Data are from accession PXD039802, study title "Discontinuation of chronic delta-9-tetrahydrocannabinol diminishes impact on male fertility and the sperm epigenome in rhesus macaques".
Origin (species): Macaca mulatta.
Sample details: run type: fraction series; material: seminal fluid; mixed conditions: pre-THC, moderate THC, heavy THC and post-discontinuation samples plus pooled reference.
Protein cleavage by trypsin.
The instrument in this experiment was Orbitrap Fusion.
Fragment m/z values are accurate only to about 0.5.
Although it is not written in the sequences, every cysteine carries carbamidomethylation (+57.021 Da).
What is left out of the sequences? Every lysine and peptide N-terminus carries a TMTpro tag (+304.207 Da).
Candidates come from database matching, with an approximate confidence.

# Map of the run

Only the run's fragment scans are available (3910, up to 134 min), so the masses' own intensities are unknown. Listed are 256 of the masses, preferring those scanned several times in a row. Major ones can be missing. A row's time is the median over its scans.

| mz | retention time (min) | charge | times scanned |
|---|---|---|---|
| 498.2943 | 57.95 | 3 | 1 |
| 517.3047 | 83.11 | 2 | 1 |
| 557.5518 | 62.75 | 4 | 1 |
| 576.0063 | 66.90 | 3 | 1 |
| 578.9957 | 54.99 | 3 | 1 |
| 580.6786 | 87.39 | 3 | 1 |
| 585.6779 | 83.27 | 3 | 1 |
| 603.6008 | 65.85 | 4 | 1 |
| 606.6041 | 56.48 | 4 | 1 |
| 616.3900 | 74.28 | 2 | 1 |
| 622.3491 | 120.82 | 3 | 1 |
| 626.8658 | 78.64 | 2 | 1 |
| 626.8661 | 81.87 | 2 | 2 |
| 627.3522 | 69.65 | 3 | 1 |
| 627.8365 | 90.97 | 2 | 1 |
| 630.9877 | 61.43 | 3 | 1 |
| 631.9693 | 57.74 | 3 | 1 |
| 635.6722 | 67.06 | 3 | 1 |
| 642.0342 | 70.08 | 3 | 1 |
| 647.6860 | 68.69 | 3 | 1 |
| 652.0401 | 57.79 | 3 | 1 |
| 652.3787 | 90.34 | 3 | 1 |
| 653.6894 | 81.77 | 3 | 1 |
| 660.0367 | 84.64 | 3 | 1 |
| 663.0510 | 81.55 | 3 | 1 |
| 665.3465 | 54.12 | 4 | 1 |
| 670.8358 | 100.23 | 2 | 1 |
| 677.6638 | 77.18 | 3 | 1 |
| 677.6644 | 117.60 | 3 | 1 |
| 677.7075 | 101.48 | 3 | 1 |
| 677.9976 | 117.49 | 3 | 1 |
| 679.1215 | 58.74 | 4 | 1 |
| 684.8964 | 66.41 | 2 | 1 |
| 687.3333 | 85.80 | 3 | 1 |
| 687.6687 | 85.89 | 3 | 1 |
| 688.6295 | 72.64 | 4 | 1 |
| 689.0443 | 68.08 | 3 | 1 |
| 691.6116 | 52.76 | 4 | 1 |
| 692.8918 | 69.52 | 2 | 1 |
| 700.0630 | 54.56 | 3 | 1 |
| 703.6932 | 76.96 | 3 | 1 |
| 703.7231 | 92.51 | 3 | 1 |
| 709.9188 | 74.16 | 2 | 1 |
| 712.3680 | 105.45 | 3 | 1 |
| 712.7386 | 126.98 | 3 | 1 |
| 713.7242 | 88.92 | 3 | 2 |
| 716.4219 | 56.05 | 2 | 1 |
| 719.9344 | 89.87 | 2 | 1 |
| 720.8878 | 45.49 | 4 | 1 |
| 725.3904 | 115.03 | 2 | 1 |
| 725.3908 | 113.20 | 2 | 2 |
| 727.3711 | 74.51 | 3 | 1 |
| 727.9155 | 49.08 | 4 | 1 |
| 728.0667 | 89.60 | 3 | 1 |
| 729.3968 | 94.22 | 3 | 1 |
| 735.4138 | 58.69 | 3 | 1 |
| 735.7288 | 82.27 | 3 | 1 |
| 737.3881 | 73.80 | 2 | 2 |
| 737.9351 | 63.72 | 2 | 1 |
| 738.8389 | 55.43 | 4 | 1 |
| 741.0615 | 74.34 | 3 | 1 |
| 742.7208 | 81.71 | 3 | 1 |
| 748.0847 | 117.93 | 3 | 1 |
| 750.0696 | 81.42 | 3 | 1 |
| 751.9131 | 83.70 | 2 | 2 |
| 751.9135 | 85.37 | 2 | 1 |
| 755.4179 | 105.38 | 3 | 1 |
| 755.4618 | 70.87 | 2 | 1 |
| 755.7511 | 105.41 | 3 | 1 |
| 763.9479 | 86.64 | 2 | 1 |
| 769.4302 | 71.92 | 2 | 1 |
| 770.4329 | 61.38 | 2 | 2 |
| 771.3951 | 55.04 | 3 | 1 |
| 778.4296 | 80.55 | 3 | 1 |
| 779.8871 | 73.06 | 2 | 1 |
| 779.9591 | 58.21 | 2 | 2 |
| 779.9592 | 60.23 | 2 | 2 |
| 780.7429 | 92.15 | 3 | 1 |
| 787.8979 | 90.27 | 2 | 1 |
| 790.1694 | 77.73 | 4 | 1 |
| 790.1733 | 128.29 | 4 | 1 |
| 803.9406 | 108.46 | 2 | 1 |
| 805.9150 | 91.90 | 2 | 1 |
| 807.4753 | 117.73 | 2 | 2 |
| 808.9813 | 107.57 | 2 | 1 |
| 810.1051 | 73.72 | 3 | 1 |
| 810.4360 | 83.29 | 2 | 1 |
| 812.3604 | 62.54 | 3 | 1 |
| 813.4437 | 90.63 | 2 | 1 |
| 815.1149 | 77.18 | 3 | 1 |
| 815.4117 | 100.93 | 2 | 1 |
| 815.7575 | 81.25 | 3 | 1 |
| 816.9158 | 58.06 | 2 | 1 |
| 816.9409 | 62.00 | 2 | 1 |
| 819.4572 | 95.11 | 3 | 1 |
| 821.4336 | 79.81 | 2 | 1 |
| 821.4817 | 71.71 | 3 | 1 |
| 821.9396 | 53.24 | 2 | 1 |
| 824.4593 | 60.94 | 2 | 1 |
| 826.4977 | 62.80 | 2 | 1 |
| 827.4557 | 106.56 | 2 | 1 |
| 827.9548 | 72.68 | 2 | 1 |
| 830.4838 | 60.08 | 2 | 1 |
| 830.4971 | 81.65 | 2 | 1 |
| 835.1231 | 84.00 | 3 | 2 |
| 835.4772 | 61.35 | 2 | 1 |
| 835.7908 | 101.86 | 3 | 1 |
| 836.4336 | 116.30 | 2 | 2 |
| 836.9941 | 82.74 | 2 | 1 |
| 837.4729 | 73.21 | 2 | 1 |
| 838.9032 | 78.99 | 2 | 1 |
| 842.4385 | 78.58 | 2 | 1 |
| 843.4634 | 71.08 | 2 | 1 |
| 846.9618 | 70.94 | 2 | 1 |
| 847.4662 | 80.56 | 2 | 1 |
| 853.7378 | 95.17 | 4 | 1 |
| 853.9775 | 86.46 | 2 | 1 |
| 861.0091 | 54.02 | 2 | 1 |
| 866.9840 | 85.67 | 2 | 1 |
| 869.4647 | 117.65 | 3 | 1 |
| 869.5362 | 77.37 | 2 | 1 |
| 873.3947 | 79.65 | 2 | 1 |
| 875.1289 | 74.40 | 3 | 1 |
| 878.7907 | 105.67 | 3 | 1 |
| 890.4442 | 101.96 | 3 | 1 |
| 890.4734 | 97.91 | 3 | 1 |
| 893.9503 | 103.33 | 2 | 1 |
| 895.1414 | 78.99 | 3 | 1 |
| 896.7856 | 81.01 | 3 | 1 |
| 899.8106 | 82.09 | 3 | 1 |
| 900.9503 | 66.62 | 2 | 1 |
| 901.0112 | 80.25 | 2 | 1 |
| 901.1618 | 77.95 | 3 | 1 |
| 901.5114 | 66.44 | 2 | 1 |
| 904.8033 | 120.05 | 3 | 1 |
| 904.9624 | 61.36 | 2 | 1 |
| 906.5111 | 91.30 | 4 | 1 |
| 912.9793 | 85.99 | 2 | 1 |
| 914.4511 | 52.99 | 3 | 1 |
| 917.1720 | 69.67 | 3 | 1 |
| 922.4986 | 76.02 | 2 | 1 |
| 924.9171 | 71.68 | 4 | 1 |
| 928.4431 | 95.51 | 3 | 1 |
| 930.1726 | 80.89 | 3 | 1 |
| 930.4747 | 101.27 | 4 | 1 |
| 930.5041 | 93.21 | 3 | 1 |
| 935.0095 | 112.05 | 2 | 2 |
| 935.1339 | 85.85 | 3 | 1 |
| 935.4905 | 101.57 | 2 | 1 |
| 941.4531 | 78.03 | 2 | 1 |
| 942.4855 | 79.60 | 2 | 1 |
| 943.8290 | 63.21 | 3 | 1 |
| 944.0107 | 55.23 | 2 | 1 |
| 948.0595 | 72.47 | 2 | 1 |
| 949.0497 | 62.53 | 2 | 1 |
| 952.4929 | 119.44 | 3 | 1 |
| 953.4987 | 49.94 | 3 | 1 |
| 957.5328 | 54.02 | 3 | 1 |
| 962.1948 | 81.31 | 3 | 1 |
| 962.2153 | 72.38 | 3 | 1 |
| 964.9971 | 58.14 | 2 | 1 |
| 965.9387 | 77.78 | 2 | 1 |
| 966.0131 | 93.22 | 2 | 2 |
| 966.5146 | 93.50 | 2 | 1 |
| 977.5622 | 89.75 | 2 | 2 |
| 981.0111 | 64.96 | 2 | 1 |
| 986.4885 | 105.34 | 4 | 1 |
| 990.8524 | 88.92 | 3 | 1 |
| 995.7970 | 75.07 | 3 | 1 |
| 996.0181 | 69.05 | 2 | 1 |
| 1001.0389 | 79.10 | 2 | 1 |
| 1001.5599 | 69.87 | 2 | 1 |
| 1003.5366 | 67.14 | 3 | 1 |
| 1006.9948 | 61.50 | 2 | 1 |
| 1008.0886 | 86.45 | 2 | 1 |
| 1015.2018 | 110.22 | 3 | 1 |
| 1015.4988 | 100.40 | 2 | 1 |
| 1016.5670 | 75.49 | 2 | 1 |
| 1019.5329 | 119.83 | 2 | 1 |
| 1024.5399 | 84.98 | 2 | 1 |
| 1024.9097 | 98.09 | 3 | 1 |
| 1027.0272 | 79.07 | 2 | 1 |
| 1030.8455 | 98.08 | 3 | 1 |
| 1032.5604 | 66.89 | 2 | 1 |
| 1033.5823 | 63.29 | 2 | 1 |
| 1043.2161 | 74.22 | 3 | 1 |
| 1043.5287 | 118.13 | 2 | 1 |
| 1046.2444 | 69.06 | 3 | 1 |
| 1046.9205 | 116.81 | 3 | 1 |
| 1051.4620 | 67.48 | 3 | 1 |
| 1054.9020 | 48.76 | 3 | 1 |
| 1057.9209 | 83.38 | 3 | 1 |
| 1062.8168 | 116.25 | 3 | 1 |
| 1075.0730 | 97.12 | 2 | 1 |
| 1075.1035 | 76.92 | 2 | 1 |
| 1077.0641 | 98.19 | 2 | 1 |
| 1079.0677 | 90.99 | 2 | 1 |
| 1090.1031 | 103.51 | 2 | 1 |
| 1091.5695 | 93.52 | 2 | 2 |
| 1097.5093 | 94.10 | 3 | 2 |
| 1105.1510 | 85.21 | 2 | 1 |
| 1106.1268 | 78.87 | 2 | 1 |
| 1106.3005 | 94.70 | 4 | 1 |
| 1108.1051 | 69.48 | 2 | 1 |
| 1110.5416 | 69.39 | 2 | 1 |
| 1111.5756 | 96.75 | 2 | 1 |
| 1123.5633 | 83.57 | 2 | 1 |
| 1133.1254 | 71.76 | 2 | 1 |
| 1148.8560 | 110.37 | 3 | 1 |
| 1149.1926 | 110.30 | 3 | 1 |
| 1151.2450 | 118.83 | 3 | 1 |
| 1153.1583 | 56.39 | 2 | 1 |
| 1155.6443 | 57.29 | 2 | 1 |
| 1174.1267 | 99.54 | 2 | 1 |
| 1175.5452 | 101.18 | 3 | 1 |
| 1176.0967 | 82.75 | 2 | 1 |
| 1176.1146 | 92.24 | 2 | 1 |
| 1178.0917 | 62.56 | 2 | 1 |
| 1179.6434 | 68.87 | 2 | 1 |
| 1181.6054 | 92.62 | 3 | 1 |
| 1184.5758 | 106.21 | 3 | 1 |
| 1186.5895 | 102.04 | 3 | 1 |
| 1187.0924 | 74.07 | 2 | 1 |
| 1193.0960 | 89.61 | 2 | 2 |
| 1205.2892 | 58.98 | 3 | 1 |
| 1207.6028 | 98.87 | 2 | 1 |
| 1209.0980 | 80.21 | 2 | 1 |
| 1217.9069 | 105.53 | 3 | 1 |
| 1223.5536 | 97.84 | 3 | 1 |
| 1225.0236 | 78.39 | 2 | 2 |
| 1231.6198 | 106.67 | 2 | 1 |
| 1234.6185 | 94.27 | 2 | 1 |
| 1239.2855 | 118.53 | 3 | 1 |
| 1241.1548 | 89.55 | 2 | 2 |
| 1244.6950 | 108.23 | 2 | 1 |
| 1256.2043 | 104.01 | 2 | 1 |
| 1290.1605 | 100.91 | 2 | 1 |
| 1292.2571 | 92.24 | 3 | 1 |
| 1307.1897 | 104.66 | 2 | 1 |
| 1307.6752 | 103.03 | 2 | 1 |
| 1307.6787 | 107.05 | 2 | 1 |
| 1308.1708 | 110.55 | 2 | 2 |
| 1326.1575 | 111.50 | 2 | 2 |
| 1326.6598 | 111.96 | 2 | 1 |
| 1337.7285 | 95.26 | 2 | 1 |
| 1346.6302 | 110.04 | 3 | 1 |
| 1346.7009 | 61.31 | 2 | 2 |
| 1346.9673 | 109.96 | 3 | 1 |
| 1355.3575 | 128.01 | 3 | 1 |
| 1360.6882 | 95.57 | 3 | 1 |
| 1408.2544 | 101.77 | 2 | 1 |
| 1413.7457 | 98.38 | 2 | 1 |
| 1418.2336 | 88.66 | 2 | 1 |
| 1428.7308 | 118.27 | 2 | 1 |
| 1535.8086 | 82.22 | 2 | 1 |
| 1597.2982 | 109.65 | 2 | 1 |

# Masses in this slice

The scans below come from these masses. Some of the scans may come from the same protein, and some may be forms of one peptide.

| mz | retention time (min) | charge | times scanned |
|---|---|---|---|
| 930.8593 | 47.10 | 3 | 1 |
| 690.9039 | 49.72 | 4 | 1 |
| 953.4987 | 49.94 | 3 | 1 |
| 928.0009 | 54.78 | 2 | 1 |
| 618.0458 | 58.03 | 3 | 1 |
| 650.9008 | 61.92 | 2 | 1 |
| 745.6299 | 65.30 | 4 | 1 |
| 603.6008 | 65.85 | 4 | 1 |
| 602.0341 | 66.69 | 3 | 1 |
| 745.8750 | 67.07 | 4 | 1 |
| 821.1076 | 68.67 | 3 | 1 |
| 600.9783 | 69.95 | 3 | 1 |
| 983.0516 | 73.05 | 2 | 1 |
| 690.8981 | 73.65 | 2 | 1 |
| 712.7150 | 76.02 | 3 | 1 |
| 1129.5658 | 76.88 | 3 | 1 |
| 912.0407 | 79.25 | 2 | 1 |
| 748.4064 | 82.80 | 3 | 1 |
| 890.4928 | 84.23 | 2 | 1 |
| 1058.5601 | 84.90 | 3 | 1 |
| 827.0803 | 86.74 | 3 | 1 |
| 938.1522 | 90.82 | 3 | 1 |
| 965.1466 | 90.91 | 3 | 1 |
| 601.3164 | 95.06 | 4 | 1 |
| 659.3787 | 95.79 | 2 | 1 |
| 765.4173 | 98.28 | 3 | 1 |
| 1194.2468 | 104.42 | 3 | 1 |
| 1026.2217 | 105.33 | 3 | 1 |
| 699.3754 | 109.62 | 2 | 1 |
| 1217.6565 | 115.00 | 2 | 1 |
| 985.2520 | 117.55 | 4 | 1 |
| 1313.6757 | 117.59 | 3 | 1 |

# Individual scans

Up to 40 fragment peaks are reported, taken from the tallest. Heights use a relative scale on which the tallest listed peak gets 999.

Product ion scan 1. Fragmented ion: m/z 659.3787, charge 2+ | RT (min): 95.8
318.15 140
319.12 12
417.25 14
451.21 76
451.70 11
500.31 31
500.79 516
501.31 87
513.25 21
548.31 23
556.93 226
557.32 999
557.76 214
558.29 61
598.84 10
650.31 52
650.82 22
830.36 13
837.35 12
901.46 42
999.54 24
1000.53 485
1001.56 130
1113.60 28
Leading candidate: VGSPNAAVLW (99%)
Source protein: Sulfhydryl oxidase (QSOX1, H9YYW9)
Ions assigned: 1000.53 -> b(8)+ | 318.15 -> y(2)+ | 1001.56 -> b(8)+ iso1 | 650.31 -> precursor-H2O++ | 901.46 -> b(7)+ | 1113.60 -> b(9)+ | 548.31 -> b(3)+ | 417.25 -> y(3)+ | 830.36 -> b(6)+

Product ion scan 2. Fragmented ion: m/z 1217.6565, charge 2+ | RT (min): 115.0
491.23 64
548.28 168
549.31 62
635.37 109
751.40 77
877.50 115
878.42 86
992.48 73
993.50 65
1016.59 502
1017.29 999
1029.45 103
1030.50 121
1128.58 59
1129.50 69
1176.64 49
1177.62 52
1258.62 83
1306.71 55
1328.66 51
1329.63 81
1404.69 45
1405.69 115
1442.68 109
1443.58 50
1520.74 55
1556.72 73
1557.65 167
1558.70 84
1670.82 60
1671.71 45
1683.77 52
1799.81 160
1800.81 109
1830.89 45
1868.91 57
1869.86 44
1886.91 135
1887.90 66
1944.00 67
Leading candidate: no reliable match

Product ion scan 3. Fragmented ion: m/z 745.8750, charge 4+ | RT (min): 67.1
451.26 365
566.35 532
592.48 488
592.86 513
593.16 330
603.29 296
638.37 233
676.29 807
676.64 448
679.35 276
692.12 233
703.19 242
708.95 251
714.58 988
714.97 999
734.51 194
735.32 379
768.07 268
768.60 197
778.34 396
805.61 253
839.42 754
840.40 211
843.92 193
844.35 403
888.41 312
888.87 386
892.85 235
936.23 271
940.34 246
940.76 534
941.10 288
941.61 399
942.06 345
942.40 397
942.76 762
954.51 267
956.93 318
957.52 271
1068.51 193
Leading candidate: TWADECKFEHNN(deam)CLDK (85%); alternatively TWADECKFEHN(deam)NCLDK (15%)
Source protein: GLIPR1 like 1 (GLIPR1L1, F7BL97)
Ions assigned (first sequence): 714.97 -> b(12)+++ | 839.42 -> y(4)+ | 566.35 -> y(2)+ | 676.64 -> b(11)+++ | 844.35 -> b(15)+++ | 778.34 -> b(4)+ | 888.87 -> b(9)++ | 735.32 -> y(12)+++ | 451.26 -> y(1)+ | 956.93 -> b(10)++ | 603.29 -> y(7)++ | 679.35 -> y(3)+ | 954.51 -> y(5)+ | 692.12 -> y(11)+++ | 840.40 -> y(4)+ iso1 | 1068.51 -> y(6)+

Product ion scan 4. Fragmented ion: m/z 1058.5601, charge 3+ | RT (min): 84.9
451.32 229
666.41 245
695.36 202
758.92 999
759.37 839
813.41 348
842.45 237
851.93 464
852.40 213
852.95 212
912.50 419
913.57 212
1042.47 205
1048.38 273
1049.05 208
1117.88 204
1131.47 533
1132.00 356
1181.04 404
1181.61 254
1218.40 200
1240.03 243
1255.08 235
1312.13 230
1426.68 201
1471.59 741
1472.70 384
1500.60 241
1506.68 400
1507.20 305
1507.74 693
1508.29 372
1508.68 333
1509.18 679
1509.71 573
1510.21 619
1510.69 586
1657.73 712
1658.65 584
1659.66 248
Leading candidate: YAGVFAENAEDADGKDVFNTK (99%)
Source protein: C1GALT1-specific chaperone 1 (C1GALT1C1, F6TJI6)
Ions assigned: 758.92 -> y(8)++ | 1471.59 -> b(11)+ | 1657.73 -> b(13)+ | 1658.65 -> b(13)+ iso1 | 851.93 -> y(10)++ | 912.50 -> y(5)+ | 1181.04 -> b(17)++ | 1472.70 -> b(11)+ iso1 | 1132.00 -> b(16)++ | 813.41 -> y(4)+ | 666.41 -> y(3)+ | 1240.03 -> y(17)++ | 842.45 -> b(5)+ | 1255.08 -> b(18)++ | 1312.13 -> b(19)++ | 451.32 -> y(1)+ | 1042.47 -> b(7)+ | 695.36 -> b(4)+

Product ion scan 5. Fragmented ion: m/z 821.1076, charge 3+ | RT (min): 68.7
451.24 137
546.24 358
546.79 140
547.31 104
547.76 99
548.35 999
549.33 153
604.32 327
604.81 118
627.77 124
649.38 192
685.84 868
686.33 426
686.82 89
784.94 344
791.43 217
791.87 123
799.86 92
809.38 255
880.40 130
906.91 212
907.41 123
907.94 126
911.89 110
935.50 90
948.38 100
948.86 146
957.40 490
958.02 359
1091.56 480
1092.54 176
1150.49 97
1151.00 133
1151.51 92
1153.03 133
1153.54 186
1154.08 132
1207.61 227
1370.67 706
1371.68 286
Leading candidate: EREEVFLYPNACTPK (99%)
Source protein: Lipase I (LIPI, A0A1D5QVU5)
Ions assigned: 548.35 -> y(2)+ | 685.84 -> b(8)++ | 1370.67 -> b(8)+ | 957.40 -> b(13)++ | 1091.56 -> y(7)+ | 546.24 -> y(7)++ | 604.32 -> b(7)++ | 1371.68 -> b(8)+ iso1 | 809.38 -> y(4)+ | 1207.61 -> b(7)+ | 906.91 -> b(12)++ | 649.38 -> y(3)+ | 1092.54 -> y(7)+ iso1 | 549.33 -> y(2)+ iso1 | 451.24 -> y(1)+ | 880.40 -> y(5)+ | 627.77 -> y(8)++ | 791.87 -> b(10)++ | 948.38 -> b(13)-H2O++

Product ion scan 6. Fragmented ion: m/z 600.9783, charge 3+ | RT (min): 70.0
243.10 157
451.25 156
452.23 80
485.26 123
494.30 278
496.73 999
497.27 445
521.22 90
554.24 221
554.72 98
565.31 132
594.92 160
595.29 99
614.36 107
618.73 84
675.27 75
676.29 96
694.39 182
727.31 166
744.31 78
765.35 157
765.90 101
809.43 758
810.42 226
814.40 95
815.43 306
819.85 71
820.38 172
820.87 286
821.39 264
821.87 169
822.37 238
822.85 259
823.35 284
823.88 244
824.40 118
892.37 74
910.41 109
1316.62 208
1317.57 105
Leading candidate: FLEDTFGSDGRPR (99%)
Source protein: Alpha-mannosidase (WDR83OS, F7BW43)
Ions assigned: 496.73 -> y(9)++ | 809.43 -> b(4)+ | 810.42 -> b(4)+ iso1 | 554.24 -> y(10)++ | 1316.62 -> b(9)+ | 694.39 -> b(3)+ | 727.31 -> y(7)-NH3+ | 594.92 -> precursor-H2O+++ | 765.35 -> b(11)++ | 243.10 -> y(4)++ or y(7)-H2O+++ | 565.31 -> b(2)+ | 485.26 -> y(4)+ | 910.41 -> b(5)+ | 1317.57 -> b(9)+ iso1 | 676.29 -> b(3)-H2O+ | 814.40 -> b(12)++ | 618.73 -> y(11)++ | 744.31 -> y(7)+ | 675.27 -> y(12)++ | 892.37 -> b(5)-H2O+

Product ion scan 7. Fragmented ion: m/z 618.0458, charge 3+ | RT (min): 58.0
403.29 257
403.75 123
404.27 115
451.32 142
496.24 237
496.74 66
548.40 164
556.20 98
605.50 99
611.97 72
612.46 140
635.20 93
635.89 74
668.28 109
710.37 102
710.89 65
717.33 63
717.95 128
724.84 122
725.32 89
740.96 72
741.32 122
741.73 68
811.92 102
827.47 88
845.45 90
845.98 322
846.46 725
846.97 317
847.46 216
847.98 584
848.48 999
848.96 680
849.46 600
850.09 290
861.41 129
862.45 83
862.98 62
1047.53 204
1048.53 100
Leading candidate: VLNTEADVVRK (90%)
Source protein: Sulfhydryl oxidase (QSOX1, H9YYW9)
Ions assigned: 403.29 -> y(4)++ | 496.24 -> y(6)++ | 1047.53 -> b(7)+ | 451.32 -> y(1)+ | 861.41 -> b(5)+ | 724.84 -> y(10)++ | 668.28 -> y(9)++ | 1048.53 -> b(7)+ iso1 | 862.45 -> b(5)+ iso1

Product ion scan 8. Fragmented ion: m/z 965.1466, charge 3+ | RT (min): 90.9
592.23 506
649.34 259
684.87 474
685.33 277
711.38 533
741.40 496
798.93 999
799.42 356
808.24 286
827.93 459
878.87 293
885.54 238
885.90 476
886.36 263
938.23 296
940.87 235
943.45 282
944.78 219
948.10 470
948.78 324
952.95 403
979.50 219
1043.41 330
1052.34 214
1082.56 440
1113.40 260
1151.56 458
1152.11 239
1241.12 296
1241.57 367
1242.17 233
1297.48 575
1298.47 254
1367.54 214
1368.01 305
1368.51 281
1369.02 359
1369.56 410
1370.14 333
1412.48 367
Leading candidate: AWRPALNLAALDCAEETN(deam)SAVCR (98%)
Source protein: Sulfhydryl oxidase (QSOX1, H9YYW9)
Ions assigned: 798.93 -> y(14)++ or b(12)++ | 1297.48 -> y(11)+ | 592.23 -> y(5)+ | 741.40 -> b(11)++ | 684.87 -> b(10)++ | 948.10 -> y(17)++ | 1151.56 -> b(18)++ | 1412.48 -> y(12)+ | 1043.41 -> b(16)++ | 878.87 -> b(13)++ | 808.24 -> y(7)+ | 886.36 -> b(5)+ | 649.34 -> y(11)++ or b(9)++ | 1298.47 -> y(11)+ iso1 | 979.50 -> b(15)++

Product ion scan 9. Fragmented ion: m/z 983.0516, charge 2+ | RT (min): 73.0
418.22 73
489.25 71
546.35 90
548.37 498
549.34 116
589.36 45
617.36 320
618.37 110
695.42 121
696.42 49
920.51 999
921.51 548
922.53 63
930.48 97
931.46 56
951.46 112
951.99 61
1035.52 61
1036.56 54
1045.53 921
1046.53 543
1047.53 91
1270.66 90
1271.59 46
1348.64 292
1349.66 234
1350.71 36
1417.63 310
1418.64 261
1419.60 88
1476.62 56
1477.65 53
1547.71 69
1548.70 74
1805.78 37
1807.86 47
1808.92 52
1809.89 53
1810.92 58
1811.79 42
Leading candidate: LAGAPSEDPQFPK (99%)
Source protein: Sulfhydryl oxidase (QSOX1, H9YYW9)
Ions assigned: 920.51 -> y(5)+ | 1045.53 -> b(8)+ | 921.51 -> y(5)+ iso1 | 1046.53 -> b(8)+ iso1 | 548.37 -> y(2)+ | 617.36 -> b(4)+ | 1417.63 -> b(11)+ | 1348.64 -> y(9)+ | 1418.64 -> b(11)+ iso1 | 1349.66 -> y(9)+ iso1 | 695.42 -> y(3)+ | 549.34 -> y(2)+ iso1 | 618.37 -> b(4)+ iso1 | 930.48 -> b(7)+ | 546.35 -> b(3)+ | 1270.66 -> b(10)+ | 1548.70 -> y(12)+ iso1 | 418.22 -> b(1)+ | 489.25 -> b(2)+ | 1547.71 -> y(12)+ | 1035.52 -> y(6)+ | 1476.62 -> y(11)+ | 931.46 -> b(7)+ iso1 | 1477.65 -> y(11)+ iso1 | 1271.59 -> b(10)+ iso1 | 589.36 -> a(4)+

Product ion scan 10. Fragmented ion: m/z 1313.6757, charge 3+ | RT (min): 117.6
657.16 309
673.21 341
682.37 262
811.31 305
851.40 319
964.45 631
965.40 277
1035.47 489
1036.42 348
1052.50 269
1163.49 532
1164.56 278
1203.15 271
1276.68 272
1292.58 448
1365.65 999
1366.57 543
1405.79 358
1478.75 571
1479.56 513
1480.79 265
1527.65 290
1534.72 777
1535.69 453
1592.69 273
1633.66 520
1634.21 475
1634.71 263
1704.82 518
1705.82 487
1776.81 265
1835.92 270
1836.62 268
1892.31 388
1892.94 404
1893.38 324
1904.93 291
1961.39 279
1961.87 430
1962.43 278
Leading candidate: TSTEQLAQELEGLAQ(deam)AQGNSVLGQQLQEEAHGLR (30%); alternatively TSTEQLAQELEGLAQAQ(deam)GNSVLGQQLQEEAHGLR (15%); alternatively TSTEQLAQELEGLAQAQGN(deam)SVLGQQLQEEAHGLR (10%); alternatively TSTEQLAQELEGLAQAQGNSVLGQQ(deam)LQEEAHGLR (10%); alternatively other (35%)
Source protein: Prominin 2 (PROM2, A0A5F8ALX6), if the peptide is right
Ions assigned (first sequence): 1365.65 -> y(12)+ | 1534.72 -> b(11)+ | 964.45 -> b(6)+ | 1478.75 -> y(13)+ | 1366.57 -> y(12)+ iso1 | 1163.49 -> b(8)+ | 1704.82 -> b(13)+ | 1479.56 -> y(13)+ iso1 | 1035.47 -> b(7)+ | 1705.82 -> b(13)+ iso1 | 1535.69 -> b(11)+ iso1 | 1292.58 -> b(9)+ | 1405.79 -> b(10)+ | 1036.42 -> b(7)+ iso1 | 851.40 -> b(5)+ | 811.31 -> y(7)+ | 1904.93 -> b(15)+ | 1164.56 -> b(8)+ iso1 | 965.40 -> b(6)+ iso1 | 1203.15 -> y(23)++ | 1835.92 -> y(17)+ | 1052.50 -> y(9)+ | 682.37 -> y(6)+

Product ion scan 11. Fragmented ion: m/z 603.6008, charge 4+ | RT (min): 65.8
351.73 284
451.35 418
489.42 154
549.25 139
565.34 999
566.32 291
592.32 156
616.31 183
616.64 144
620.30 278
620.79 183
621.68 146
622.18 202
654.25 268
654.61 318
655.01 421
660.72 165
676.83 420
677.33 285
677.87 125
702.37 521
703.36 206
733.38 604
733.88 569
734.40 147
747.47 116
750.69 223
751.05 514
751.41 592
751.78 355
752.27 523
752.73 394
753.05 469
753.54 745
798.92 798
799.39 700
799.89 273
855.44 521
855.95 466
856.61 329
Leading candidate: EDKEEILMLHNK (99%)
Source protein: Cysteine-rich secretory protein LCCL domain-containing 2 (CRISPLD2, I0FG20)
Ions assigned: 565.34 -> y(2)+ | 798.92 -> b(8)++ | 733.38 -> b(7)++ | 855.44 -> b(9)++ | 702.37 -> y(3)+ | 676.83 -> b(6)++ | 451.35 -> y(1)+ | 566.32 -> y(2)+ iso1 | 351.73 -> y(3)++ | 620.30 -> b(5)++ | 703.36 -> y(3)+ iso1 | 616.64 -> b(10)+++ | 549.25 -> b(2)+

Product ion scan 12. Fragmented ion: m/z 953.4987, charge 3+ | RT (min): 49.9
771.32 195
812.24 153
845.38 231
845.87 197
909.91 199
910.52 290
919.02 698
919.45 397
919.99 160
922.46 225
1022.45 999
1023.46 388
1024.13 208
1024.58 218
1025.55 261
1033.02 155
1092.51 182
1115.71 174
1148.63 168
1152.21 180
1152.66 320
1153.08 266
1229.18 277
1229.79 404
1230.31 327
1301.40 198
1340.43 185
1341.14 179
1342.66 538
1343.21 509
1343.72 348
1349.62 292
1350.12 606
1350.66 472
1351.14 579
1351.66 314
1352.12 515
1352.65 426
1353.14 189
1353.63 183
Leading candidate: EGHSYYYISKPIHQQEDR (90%)
Source protein: Ephrin-A1 (EFNA1, A0A5F8AJF3)
Ions assigned: 1022.45 -> y(8)+ | 919.02 -> b(10)++ | 1342.66 -> b(17)++ | 1023.46 -> y(8)+ iso1 | 1024.13 -> b(12)++ | 909.91 -> y(12)++ or b(10)-H2O++ | 771.32 -> y(10)++ | 1092.51 -> b(13)++ | 812.24 -> y(6)+

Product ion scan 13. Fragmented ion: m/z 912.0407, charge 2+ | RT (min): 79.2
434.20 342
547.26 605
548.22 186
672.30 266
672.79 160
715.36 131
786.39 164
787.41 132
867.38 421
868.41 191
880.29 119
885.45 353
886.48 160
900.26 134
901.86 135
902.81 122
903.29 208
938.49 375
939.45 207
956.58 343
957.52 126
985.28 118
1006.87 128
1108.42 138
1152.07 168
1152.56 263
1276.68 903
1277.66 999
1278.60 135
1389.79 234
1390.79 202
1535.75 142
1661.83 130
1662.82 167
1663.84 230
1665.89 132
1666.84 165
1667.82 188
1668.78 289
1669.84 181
Leading candidate: ELPAAVAPAGPVSLAR (90%)
Source protein: 6-phosphogluconolactonase (PGLS, H9FSJ0)
Ions assigned: 1276.68 -> y(14)+ | 547.26 -> b(2)+ | 867.38 -> y(9)+ | 938.49 -> y(10)+ | 885.45 -> b(6)+ | 956.58 -> b(7)+ | 434.20 -> b(1)+ | 1389.79 -> y(15)+ | 903.29 -> precursor-H2O++ | 939.45 -> y(10)+ iso1 | 1390.79 -> y(15)+ iso1 | 868.41 -> y(9)+ iso1 | 548.22 -> b(2)+ iso1 | 786.39 -> b(5)+ | 886.48 -> b(6)+ iso1 | 715.36 -> b(4)+ | 957.52 -> b(7)+ iso1

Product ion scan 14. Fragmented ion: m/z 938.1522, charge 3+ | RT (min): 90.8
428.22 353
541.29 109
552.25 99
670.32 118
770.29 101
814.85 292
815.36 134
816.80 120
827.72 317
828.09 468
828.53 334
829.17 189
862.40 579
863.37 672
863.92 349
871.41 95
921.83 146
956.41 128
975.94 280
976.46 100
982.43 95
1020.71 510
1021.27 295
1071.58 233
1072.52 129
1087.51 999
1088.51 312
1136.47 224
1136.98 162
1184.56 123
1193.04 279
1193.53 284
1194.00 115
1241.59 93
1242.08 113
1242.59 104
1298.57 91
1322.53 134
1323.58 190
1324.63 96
Leading candidate: VQGCLPQPGCNLLN(deam)GTQEIGPVR (85%); alternatively other (15%)
Source protein: CD177 molecule (CD177, F7H098)
Ions assigned: 1087.51 -> b(7)+ | 863.37 -> y(16)++ | 862.40 -> b(5)+ | 428.22 -> y(4)+ | 1088.51 -> b(7)+ iso1 | 814.85 -> y(15)++ or b(12)++ | 1193.53 -> b(19)++ | 975.94 -> y(18)++ | 1071.58 -> y(10)+ | 1136.47 -> b(18)++ | 1072.52 -> y(10)+ iso1 | 956.41 -> y(9)+ | 1184.56 -> y(11)+ or b(8)+ | 670.32 -> y(6)+ | 541.29 -> y(5)+ | 871.41 -> b(13)++ | 1241.59 -> b(9)+

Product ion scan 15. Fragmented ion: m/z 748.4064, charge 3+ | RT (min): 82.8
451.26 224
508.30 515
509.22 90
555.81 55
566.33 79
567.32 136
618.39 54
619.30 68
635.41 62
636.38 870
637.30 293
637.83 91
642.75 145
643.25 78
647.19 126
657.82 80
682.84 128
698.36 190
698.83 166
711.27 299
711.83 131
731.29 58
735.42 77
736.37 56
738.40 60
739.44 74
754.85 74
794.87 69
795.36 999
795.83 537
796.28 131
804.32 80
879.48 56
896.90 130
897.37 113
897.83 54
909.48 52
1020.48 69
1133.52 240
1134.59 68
Leading candidate: LIQDDMICAGSVQGK (99%)
Source protein: Peptidase S1 domain-containing protein (A0A5F7Z7S8)
Ions assigned: 795.36 -> b(12)-H2O++ | 636.38 -> y(3)+ | 508.30 -> y(2)+ | 711.27 -> b(10)++ | 637.30 -> y(3)+ iso1 | 1133.52 -> b(7)+ | 451.26 -> y(1)+ | 567.32 -> b(7)++ | 896.90 -> b(14)++ | 682.84 -> b(9)++ | 647.19 -> b(8)++ | 509.22 -> y(2)+ iso1 | 804.32 -> b(12)++ | 754.85 -> b(11)++ | 1020.48 -> b(6)+ | 1134.59 -> b(7)+ iso1 | 619.30 -> y(3)-NH3+ | 879.48 -> y(6)+ | 555.81 -> y(8)++ | 618.39 -> y(3)-H2O+

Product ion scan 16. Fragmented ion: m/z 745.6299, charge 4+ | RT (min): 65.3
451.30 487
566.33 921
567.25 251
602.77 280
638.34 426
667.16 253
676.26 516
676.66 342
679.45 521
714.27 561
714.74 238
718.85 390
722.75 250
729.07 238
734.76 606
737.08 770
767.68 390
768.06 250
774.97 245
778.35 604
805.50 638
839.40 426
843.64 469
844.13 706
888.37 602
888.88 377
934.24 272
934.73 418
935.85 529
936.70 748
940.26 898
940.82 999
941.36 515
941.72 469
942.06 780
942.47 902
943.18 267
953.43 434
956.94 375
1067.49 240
Relative to scan 3, this peptide measures about 0.98 Da lighter. Shared peaks include scan 3's b(4)+, y(1)+, y(2)+, y(3)+ and y(4)+.
Leading candidate: TWADECKFEHNNCLDK (99%)
Source protein: GLIPR1 like 1 (GLIPR1L1, F7BL97)
Ions assigned: 566.33 -> y(2)+ | 778.35 -> b(4)+ | 888.37 -> b(9)++ | 679.45 -> y(3)+ | 451.30 -> y(1)+ | 953.43 -> y(5)+ | 638.34 -> y(10)+++ or b(10)+++ | 839.40 -> y(4)+ | 956.94 -> y(10)++ or b(10)++ | 602.77 -> y(7)++ | 667.16 -> y(8)++ | 567.25 -> y(2)+ iso1 | 768.06 -> b(13)+++ | 1067.49 -> y(6)+ or b(6)+

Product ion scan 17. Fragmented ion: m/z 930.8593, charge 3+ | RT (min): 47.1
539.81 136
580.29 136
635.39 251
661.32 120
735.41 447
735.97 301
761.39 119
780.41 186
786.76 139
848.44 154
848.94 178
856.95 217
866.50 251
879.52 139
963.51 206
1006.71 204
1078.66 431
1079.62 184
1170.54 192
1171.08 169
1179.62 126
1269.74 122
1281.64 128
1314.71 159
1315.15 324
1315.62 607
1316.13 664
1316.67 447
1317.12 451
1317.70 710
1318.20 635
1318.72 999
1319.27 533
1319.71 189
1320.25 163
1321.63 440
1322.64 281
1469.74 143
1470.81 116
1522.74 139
Leading candidate: EKPDQDAEGKAEEK (99%)
Source protein: Brain abundant membrane attached signal protein 1 (BASP1, H9ERL9)
Ions assigned: 735.41 -> y(8)++ | 1321.63 -> b(6)+ | 1078.66 -> b(4)+ | 1322.64 -> b(6)+ iso1 | 635.39 -> y(6)++ | 866.50 -> b(2)+ | 856.95 -> y(10)++ | 963.51 -> b(3)+ or y(12)++ | 1170.54 -> b(13)++ | 780.41 -> y(4)+ | 1079.62 -> b(4)+ iso1 | 1469.74 -> y(8)+ | 786.76 -> y(13)+++ | 539.81 -> b(4)++ | 580.29 -> y(2)+ | 1179.62 -> y(13)++ | 1269.74 -> y(6)+ | 661.32 -> b(6)++ | 761.39 -> b(8)++ | 1470.81 -> y(8)+ iso1

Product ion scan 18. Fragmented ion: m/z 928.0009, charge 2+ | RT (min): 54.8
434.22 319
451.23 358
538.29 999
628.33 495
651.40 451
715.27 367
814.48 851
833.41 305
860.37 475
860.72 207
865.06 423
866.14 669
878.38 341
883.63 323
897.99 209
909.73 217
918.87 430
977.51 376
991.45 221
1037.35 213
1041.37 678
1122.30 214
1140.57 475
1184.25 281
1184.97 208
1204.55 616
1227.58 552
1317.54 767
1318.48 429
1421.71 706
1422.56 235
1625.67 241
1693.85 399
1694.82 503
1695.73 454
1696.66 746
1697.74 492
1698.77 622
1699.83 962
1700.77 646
Leading candidate: EGHSYYYISK (99%)
Source protein: Ephrin-A1 (EFNA1, A0A5F8AJF3)
Ions assigned: 538.29 -> y(2)+ | 814.48 -> y(4)+ | 1317.54 -> b(8)+ | 1421.71 -> y(9)+ | 1041.37 -> b(6)+ | 1204.55 -> b(7)+ | 1227.58 -> y(7)+ | 628.33 -> b(3)+ | 1140.57 -> y(6)+ | 860.37 -> b(5)-H2O+ | 651.40 -> y(3)+ | 918.87 -> precursor-H2O++ | 1318.48 -> b(8)+ iso1 | 977.51 -> y(5)+ | 715.27 -> b(4)+ | 451.23 -> y(1)+ | 878.38 -> b(5)+ | 434.22 -> b(1)+ | 1422.56 -> y(9)+ iso1

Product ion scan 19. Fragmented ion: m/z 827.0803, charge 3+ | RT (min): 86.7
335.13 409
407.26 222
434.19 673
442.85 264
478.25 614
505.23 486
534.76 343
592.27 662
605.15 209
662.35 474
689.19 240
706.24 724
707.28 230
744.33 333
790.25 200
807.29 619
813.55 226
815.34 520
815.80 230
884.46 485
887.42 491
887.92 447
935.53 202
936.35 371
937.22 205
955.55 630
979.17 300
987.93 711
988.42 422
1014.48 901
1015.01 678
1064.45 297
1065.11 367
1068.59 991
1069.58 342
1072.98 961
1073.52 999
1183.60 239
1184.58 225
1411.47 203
Leading candidate: PALNLAALDCAEETNSAVCR (98%)
Source protein: Sulfhydryl oxidase (QSOX1, H9YYW9)
Ions assigned: 1073.52 -> b(18)++ | 1068.59 -> b(8)+ | 1014.48 -> b(17)-H2O++ | 706.24 -> y(6)+ | 987.93 -> b(16)++ | 434.19 -> y(3)+ | 592.27 -> y(5)+ | 955.55 -> b(7)+ | 807.29 -> y(7)+ | 887.42 -> b(14)++ | 505.23 -> y(4)+ | 884.46 -> b(6)+ | 335.13 -> y(2)+ | 936.35 -> y(8)+ | 1069.58 -> b(8)+ iso1 | 979.17 -> b(16)-H2O++ | 1064.45 -> b(18)-H2O++ or b(18)-NH3++ | 442.85 -> b(6)++ | 689.19 -> y(6)-NH3+ | 1183.60 -> b(9)+ | 707.28 -> y(6)+ iso1 | 813.55 -> b(5)+ | 1184.58 -> b(9)+ iso1 | 407.26 -> b(5)++ | 937.22 -> y(8)+ iso1 | 1411.47 -> y(12)+ | 935.53 -> b(15)-H2O++ | 790.25 -> y(7)-NH3+

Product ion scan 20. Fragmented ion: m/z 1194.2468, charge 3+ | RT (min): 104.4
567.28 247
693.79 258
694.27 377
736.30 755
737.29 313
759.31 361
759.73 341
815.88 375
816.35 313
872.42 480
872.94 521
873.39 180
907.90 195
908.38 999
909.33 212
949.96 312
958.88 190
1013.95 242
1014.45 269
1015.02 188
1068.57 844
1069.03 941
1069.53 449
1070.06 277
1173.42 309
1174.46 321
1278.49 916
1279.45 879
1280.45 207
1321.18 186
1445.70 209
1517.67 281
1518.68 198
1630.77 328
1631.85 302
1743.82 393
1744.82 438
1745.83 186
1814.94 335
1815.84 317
Leading candidate: VYPGQQYTYLLLATEEQSPGEGDSNCVTR at M+1 (85%); alternatively other (15%)
Source protein: Ceruloplasmin (CP, F7GFB4)
Ions assigned: 908.38 -> y(8)+ | 1278.49 -> y(12)+ | 1279.45 -> y(12)+ iso1 | 736.30 -> y(6)+ | 1744.82 -> b(12)+ iso1 | 1743.82 -> b(12)+ | 759.31 -> b(10)++ or y(14)-H2O++ | 1814.94 -> b(13)+ | 1630.77 -> b(11)+ | 1174.46 -> y(11)-NH3+ | 1815.84 -> b(13)+ iso1 | 737.29 -> y(6)+ iso1 | 1631.85 -> b(11)+ iso1 | 1517.67 -> b(10)+ | 567.28 -> b(2)+ | 1013.95 -> b(15)-H2O++ | 909.33 -> y(8)+ iso1 | 1518.68 -> b(10)+ iso1 | 907.90 -> b(13)++ | 958.88 -> b(14)++

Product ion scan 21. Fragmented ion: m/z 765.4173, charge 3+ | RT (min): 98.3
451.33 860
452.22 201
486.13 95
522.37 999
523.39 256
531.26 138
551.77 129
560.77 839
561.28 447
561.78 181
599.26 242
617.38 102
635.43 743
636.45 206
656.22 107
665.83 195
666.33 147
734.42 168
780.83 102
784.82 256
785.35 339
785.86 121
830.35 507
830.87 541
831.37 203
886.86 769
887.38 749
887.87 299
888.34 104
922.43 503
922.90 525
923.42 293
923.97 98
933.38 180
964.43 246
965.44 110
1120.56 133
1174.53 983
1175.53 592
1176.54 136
Leading candidate: GVDWSDPLPECVIAK (99%)
Source protein: Complement component 4 binding protein alpha (C4BPA, A0A1D5Q9A4)
Ions assigned: 522.37 -> y(2)+ | 1174.53 -> b(8)+ | 451.33 -> y(1)+ | 560.77 -> y(7)++ | 886.86 -> b(13)++ | 635.43 -> y(3)+ | 1175.53 -> b(8)+ iso1 | 830.87 -> b(12)++ | 922.90 -> b(14)++ | 523.39 -> y(2)+ iso1 | 964.43 -> b(6)+ | 452.22 -> y(1)+ iso1 | 665.83 -> y(9)++ | 734.42 -> y(4)+ or a(4)+ | 531.26 -> b(7)++ | 1120.56 -> y(7)+ | 551.77 -> y(7)-H2O++ | 965.44 -> b(6)+ iso1 | 617.38 -> y(8)++ or y(3)-H2O+ | 780.83 -> b(11)++

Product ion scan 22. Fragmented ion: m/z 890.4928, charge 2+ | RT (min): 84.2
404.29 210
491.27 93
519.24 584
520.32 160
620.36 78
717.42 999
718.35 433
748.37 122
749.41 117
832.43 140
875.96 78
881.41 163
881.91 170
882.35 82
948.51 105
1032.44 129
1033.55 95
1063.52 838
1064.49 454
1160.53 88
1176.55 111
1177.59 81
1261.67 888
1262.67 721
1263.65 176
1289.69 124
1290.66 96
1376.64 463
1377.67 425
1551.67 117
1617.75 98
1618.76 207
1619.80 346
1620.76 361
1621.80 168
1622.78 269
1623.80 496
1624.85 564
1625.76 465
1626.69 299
Leading candidate: VDTQSLDLLSSAAR (99%)
Source protein: Prominin 2 (PROM2, A0A5F8ALX6)
Ions assigned: 717.42 -> y(7)+ | 1261.67 -> y(12)+ | 1063.52 -> b(7)+ | 1262.67 -> y(12)+ iso1 | 519.24 -> b(2)+ | 1376.64 -> y(13)+ | 1064.49 -> b(7)+ iso1 | 718.35 -> y(7)+ iso1 | 1377.67 -> y(13)+ iso1 | 404.29 -> b(1)+ or y(4)+ | 881.41 -> precursor-H2O++ | 520.32 -> b(2)+ iso1 | 832.43 -> y(8)+ | 1032.44 -> y(10)+ | 1289.69 -> b(9)+ | 748.37 -> b(4)+ | 1176.55 -> b(8)+ | 948.51 -> b(6)+ | 1290.66 -> b(9)+ iso1 | 1033.55 -> y(10)+ iso1 | 491.27 -> y(5)+ or a(2)+ | 1160.53 -> y(11)+ | 1177.59 -> b(8)+ iso1 | 620.36 -> b(3)+

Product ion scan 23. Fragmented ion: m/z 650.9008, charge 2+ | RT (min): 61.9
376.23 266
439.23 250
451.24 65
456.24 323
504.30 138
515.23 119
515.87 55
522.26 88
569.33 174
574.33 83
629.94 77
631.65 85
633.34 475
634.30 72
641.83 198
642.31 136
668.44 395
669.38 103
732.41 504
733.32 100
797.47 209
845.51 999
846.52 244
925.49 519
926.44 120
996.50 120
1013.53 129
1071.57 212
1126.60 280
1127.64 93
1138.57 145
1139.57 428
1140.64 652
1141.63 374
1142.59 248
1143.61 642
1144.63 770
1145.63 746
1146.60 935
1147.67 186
Leading candidate: AQEVLPAIR (99%)
Source protein: Sulfhydryl oxidase (QSOX1, H9YYW9)
Ions assigned: 845.51 -> b(5)+ | 925.49 -> y(8)+ | 732.41 -> b(4)+ | 633.34 -> b(3)+ | 668.44 -> y(6)+ | 456.24 -> y(4)+ | 1126.60 -> b(8)+ | 376.23 -> b(1)+ | 439.23 -> y(4)-NH3+ | 846.52 -> b(5)+ iso1 | 797.47 -> y(7)+ | 641.83 -> precursor-H2O++ | 569.33 -> y(5)+ | 504.30 -> b(2)+ | 1013.53 -> b(7)+ | 996.50 -> b(7)-NH3+ | 926.44 -> y(8)+ iso1 | 669.38 -> y(6)+ iso1 | 733.32 -> b(4)+ iso1 | 1127.64 -> b(8)+ iso1 | 634.30 -> b(3)+ iso1

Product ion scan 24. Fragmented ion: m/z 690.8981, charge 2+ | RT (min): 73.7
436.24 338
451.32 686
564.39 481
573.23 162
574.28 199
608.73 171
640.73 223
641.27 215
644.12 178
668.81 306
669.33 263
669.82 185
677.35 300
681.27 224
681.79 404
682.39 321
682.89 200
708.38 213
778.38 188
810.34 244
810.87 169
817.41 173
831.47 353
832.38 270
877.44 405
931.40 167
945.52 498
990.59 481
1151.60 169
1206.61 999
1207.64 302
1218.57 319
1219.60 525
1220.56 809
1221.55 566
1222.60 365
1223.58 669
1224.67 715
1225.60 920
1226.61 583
Leading candidate: MQLTVLTDR (99%)
Source protein: Alpha-mannosidase (WDR83OS, F7BW43)
Ions assigned: 1206.61 -> b(8)+ | 945.52 -> y(8)+ | 564.39 -> b(2)+ | 990.59 -> b(6)+ | 877.44 -> b(5)+ | 681.79 -> precursor-H2O++ | 436.24 -> b(1)+ | 1207.64 -> b(8)+ iso1 | 677.35 -> b(3)+ | 778.38 -> b(4)+ | 817.41 -> y(7)+

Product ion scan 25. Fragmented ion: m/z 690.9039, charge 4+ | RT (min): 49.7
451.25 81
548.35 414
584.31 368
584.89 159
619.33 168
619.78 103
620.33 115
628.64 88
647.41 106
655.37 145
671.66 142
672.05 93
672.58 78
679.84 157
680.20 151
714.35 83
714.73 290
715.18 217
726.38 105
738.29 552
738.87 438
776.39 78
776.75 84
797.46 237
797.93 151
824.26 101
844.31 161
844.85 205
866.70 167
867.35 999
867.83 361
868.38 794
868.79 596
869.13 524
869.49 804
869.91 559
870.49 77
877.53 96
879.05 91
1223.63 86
Leading candidate: EGEKDAAAAKEEAPK (99%)
Source protein: Brain abundant membrane attached signal protein 1 (BASP1, H9ERL9)
Ions assigned: 548.35 -> y(2)+ | 584.31 -> b(5)++ | 714.73 -> y(12)+++ or b(12)+++ | 797.46 -> y(10)++ | 619.33 -> y(3)+ | 655.37 -> b(7)++ or y(6)++ | 726.38 -> y(8)++ or b(9)++ | 619.78 -> b(6)++ | 877.53 -> y(5)+ | 672.05 -> b(11)+++ | 776.75 -> y(14)+++ | 451.25 -> y(1)+

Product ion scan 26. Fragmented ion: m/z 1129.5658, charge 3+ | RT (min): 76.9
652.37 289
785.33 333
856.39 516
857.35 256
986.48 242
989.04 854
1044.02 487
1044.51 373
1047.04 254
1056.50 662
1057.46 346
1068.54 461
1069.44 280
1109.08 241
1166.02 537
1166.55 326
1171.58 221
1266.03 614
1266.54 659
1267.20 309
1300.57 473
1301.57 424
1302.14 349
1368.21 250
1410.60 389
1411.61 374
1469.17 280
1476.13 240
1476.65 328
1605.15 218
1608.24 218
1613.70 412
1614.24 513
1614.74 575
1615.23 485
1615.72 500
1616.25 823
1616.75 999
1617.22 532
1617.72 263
Leading candidate: MFTTAPDQVDKEDEDFQESNK (99%)
Source protein: Ceruloplasmin (CP, F7GFB4)
Ions assigned: 989.04 -> y(11)++ | 1056.50 -> y(6)+ | 1266.54 -> y(16)++ | 1166.02 -> b(15)++ | 856.39 -> b(5)+ | 1044.02 -> b(13)++ | 1300.57 -> y(8)+ | 1068.54 -> b(7)+ | 1410.60 -> b(10)+ | 1057.46 -> y(6)+ iso1 | 785.33 -> b(4)+ | 1476.65 -> y(20)++ | 652.37 -> y(3)+ | 1069.44 -> b(7)+ iso1 | 1469.17 -> b(20)++ | 857.35 -> b(5)+ iso1 | 1368.21 -> b(18)++ | 986.48 -> b(12)++ | 1171.58 -> y(7)+

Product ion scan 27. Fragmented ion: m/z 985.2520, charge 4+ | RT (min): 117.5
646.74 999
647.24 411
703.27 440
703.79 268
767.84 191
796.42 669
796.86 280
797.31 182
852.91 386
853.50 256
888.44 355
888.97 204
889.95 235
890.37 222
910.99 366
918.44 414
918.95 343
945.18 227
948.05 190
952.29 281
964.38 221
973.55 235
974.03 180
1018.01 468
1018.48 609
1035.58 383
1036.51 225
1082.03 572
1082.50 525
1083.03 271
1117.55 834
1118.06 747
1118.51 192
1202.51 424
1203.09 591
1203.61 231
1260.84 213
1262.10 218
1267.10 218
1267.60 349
Leading candidate: TSTEQLAQELEGLAQAQGNSVLGQQLQEEAHGLR (90%)
Source protein: Prominin 2 (PROM2, A0A5F8ALX6)
Ions assigned: 1117.55 -> y(21)++ | 1203.09 -> y(23)++ | 1082.03 -> y(20)++ | 1018.01 -> y(19)++ | 918.44 -> y(17)++ | 1035.58 -> b(7)+ | 1267.60 -> y(24)++ | 973.55 -> y(18)-H2O++ | 889.95 -> y(16)++ | 1036.51 -> b(7)+ iso1 | 964.38 -> b(6)+

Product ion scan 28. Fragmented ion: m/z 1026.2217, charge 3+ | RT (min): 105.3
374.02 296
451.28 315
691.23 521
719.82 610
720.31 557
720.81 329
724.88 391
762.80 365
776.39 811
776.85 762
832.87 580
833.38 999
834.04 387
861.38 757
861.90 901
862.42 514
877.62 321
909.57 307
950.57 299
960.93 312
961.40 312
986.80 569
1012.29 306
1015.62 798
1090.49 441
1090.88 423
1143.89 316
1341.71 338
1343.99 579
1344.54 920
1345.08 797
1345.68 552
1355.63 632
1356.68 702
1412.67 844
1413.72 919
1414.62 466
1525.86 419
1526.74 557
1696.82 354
Leading candidate: ERGPEEEHLGILGPVIWAEVGDTIR (90%)
Source protein: Ceruloplasmin (CP, F7GFB4)
Ions assigned: 833.38 -> b(12)++ | 1344.54 -> b(22)++ | 1413.72 -> y(13)+ iso1 | 861.90 -> b(13)++ | 1412.67 -> y(13)+ | 776.39 -> b(11)++ | 1355.63 -> y(12)+ | 719.82 -> b(10)++ | 691.23 -> b(9)++ | 1525.86 -> y(14)+ | 950.57 -> b(15)-H2O++

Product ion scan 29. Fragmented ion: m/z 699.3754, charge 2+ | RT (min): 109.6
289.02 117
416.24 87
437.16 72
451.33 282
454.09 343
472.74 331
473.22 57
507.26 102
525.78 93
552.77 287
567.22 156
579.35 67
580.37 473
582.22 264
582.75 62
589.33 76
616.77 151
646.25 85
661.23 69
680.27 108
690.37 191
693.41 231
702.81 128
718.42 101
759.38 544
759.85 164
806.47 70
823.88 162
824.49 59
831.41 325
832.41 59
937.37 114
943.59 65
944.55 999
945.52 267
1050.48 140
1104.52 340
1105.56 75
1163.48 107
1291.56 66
Leading candidate: GVQELLCQF (99%)
Source protein: CD177 molecule (CD177, F7H098)
Ions assigned: 944.55 -> b(6)+ | 454.09 -> y(3)+ | 1104.52 -> b(7)+ | 831.41 -> b(5)+ | 945.52 -> b(6)+ iso1 | 567.22 -> y(4)+ | 937.37 -> y(7)+ | 680.27 -> y(5)+ | 718.42 -> b(4)+ | 589.33 -> b(3)+ | 1105.56 -> b(7)+ iso1 | 437.16 -> y(3)-NH3+ | 832.41 -> b(5)+ iso1

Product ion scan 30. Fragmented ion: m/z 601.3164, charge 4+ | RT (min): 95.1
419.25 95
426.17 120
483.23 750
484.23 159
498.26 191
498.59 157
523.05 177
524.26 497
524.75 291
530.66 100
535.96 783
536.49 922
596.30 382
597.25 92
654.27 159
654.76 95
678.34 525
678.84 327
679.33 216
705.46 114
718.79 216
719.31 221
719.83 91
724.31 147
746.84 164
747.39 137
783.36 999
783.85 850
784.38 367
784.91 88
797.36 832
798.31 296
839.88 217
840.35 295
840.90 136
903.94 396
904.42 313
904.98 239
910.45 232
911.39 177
Leading candidate: TFEDLHFLEELQLGHNR (99%)
Source protein: Insulin-like growth factor-binding protein complex acid labile subunit (EGK_12354, G7NQT2)
Ions assigned: 783.36 -> b(10)++ | 797.36 -> b(4)+ | 535.96 -> y(13)+++ | 483.23 -> y(4)+ | 678.34 -> y(11)++ | 524.26 -> b(6)++ | 903.94 -> b(12)++ | 596.30 -> y(5)+ | 798.31 -> b(4)+ iso1 | 840.35 -> b(11)++ | 910.45 -> b(5)+ | 719.31 -> b(9)++ | 746.84 -> y(12)++ | 654.27 -> b(8)++ or a(3)+ | 484.23 -> y(4)+ iso1 | 724.31 -> y(6)+ | 426.17 -> y(3)+ | 419.25 -> y(7)++ | 597.25 -> y(5)+ iso1

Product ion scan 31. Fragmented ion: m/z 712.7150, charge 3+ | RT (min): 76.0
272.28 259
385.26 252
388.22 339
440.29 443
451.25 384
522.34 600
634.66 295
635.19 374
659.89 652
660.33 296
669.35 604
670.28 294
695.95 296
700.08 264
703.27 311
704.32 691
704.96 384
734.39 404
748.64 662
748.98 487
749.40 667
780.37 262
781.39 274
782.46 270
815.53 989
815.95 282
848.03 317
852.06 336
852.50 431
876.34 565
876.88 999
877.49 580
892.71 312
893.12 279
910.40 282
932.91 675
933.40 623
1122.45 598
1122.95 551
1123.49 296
Leading candidate: LSSTSSEETQLFHIPR (99%)
Source protein: Prominin 2 (PROM2, A0A5F8ALX6)
Ions assigned: 876.88 -> b(13)++ | 932.91 -> b(14)++ | 669.35 -> y(5)+ | 522.34 -> y(4)+ | 734.39 -> b(11)++ | 635.19 -> y(10)++ | 670.28 -> y(5)+ iso1 | 910.40 -> y(7)+ | 780.37 -> b(5)+ | 272.28 -> y(2)+ | 385.26 -> y(3)+

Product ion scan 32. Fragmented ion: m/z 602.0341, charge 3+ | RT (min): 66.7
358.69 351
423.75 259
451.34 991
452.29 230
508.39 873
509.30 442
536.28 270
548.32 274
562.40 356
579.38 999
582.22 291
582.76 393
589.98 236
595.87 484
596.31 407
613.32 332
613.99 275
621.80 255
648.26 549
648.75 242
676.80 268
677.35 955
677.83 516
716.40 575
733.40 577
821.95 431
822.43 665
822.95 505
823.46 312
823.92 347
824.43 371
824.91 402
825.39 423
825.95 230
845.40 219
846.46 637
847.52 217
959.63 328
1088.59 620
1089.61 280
Leading candidate: EVTVLLEHQK (99%)
Source protein: Desmocollin 3 (DSC3, F7DB50)
Ions assigned: 579.38 -> y(2)+ | 451.34 -> y(1)+ | 677.35 -> b(9)++ | 846.46 -> b(5)+ | 1088.59 -> b(7)+ | 733.40 -> b(4)+ | 716.40 -> y(3)+ | 596.31 -> precursor-H2O+++ | 358.69 -> y(3)++ | 613.32 -> b(8)++ | 959.63 -> b(6)+ | 1089.61 -> b(7)+ iso1 | 536.28 -> y(6)++ | 423.75 -> b(5)++ | 452.29 -> y(1)+ iso1 | 845.40 -> y(4)+ | 847.52 -> b(5)+ iso1

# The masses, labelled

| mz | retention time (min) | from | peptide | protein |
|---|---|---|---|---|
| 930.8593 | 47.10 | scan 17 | EKPDQDAEGKAEEK | BASP1 |
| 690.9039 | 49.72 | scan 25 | EGEKDAAAAKEEAPK | BASP1 |
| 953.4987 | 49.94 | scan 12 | EGHSYYYISKPIHQQEDR | EFNA1 |
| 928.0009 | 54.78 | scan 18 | EGHSYYYISK | EFNA1 |
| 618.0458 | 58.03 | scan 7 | VLNTEADVVRK | QSOX1 |
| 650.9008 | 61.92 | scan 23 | AQEVLPAIR | QSOX1 |
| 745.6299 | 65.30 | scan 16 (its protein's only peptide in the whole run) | TWADECKFEHNNCLDK | GLIPR1L1 (rests on one peptide) |
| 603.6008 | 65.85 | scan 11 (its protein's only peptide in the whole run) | EDKEEILMLHNK | CRISPLD2 (rests on one peptide) |
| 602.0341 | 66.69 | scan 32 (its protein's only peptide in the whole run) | EVTVLLEHQK | DSC3 (rests on one peptide) |
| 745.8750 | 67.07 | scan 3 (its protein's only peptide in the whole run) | TWADECKFEHNN(deam)CLDK (site uncertain) | GLIPR1L1 (rests on one peptide) |
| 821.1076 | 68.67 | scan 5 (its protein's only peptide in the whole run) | EREEVFLYPNACTPK | LIPI (rests on one peptide) |
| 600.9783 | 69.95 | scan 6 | FLEDTFGSDGRPR | WDR83OS |
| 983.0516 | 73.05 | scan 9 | LAGAPSEDPQFPK | QSOX1 |
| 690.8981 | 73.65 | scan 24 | MQLTVLTDR | WDR83OS |
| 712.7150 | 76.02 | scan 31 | LSSTSSEETQLFHIPR | PROM2 |
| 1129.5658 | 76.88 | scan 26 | MFTTAPDQVDKEDEDFQESNK | Ceruloplasmin (F7GFB4) |
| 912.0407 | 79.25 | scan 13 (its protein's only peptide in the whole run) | ELPAAVAPAGPVSLAR | PGLS (rests on one peptide) |
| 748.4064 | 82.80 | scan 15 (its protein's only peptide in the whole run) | LIQDDMICAGSVQGK | Peptidase S1 domain-containing protein (A0A5F7Z7S8) (rests on one peptide) |
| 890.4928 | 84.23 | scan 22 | VDTQSLDLLSSAAR | PROM2 |
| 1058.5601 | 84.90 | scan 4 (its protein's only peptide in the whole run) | YAGVFAENAEDADGKDVFNTK | C1GALT1C1 (rests on one peptide) |
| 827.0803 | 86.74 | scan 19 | PALNLAALDCAEETNSAVCR | QSOX1 |
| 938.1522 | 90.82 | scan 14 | VQGCLPQPGCNLLN(deam)GTQEIGPVR | CD177 |
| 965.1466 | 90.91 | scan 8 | AWRPALNLAALDCAEETN(deam)SAVCR | QSOX1 |
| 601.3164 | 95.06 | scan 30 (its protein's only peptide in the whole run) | TFEDLHFLEELQLGHNR | Insulin-like growth factor-binding protein complex acid labile subunit (G7NQT2) (rests on one peptide) |
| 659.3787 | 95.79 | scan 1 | VGSPNAAVLW | QSOX1 |
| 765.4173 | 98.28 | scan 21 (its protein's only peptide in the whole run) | GVDWSDPLPECVIAK | C4BPA (rests on one peptide) |
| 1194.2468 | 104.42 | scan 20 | VYPGQQYTYLLLATEEQSPGEGDSNCVTR at M+1 | Ceruloplasmin (F7GFB4) |
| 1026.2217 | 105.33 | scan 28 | ERGPEEEHLGILGPVIWAEVGDTIR | Ceruloplasmin (F7GFB4) |
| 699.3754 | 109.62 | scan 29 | GVQELLCQF | CD177 |
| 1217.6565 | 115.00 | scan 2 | unassigned | - |
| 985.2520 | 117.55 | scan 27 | TSTEQLAQELEGLAQAQGNSVLGQQLQEEAHGLR | PROM2 |
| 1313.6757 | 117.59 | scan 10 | TSTEQLAQELEGLAQ(deam)AQGNSVLGQQLQEEAHGLR (only a guess) | PROM2, if the peptide is right |

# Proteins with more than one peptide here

- Scans 1, 7, 8, 9, 19 and 23: 6 peptides of Sulfhydryl oxidase (QSOX1, H9YYW9). These scans cover residues 89-111, 218-228, 432-440, 467-476 and 488-500 of its 747 residues.
- Scans 6 and 24: 2 peptides of Alpha-mannosidase (WDR83OS, F7BW43). These scans cover residues 179-191 and 791-799 of its 1013 residues.
- Scans 12 and 18: 2 peptides of Ephrin-A1 (EFNA1, A0A5F8AJF3). These scans cover residues 122-139 of its 205 residues.
- Scans 14 and 29: 2 peptides of CD177 molecule (CD177, F7H098). These scans cover residues 200-222 and 231-239 of its 424 residues.
- Scans 17 and 25: 2 peptides of Brain abundant membrane attached signal protein 1 (BASP1, H9ERL9). These scans cover residues 56-84 of its 227 residues.
- Scans 20, 26 and 28: 3 peptides of Ceruloplasmin (CP, F7GFB4). These scans cover residues 149-177, 438-462 and 599-619 of its 1090 residues.
- Scans 22, 27 and 31: 3 peptides of Prominin 2 (PROM2, A0A5F8ALX6). These scans cover residues 590-603, 633-666 and 813-828 of its 834 residues. Scan 10 may belong here too.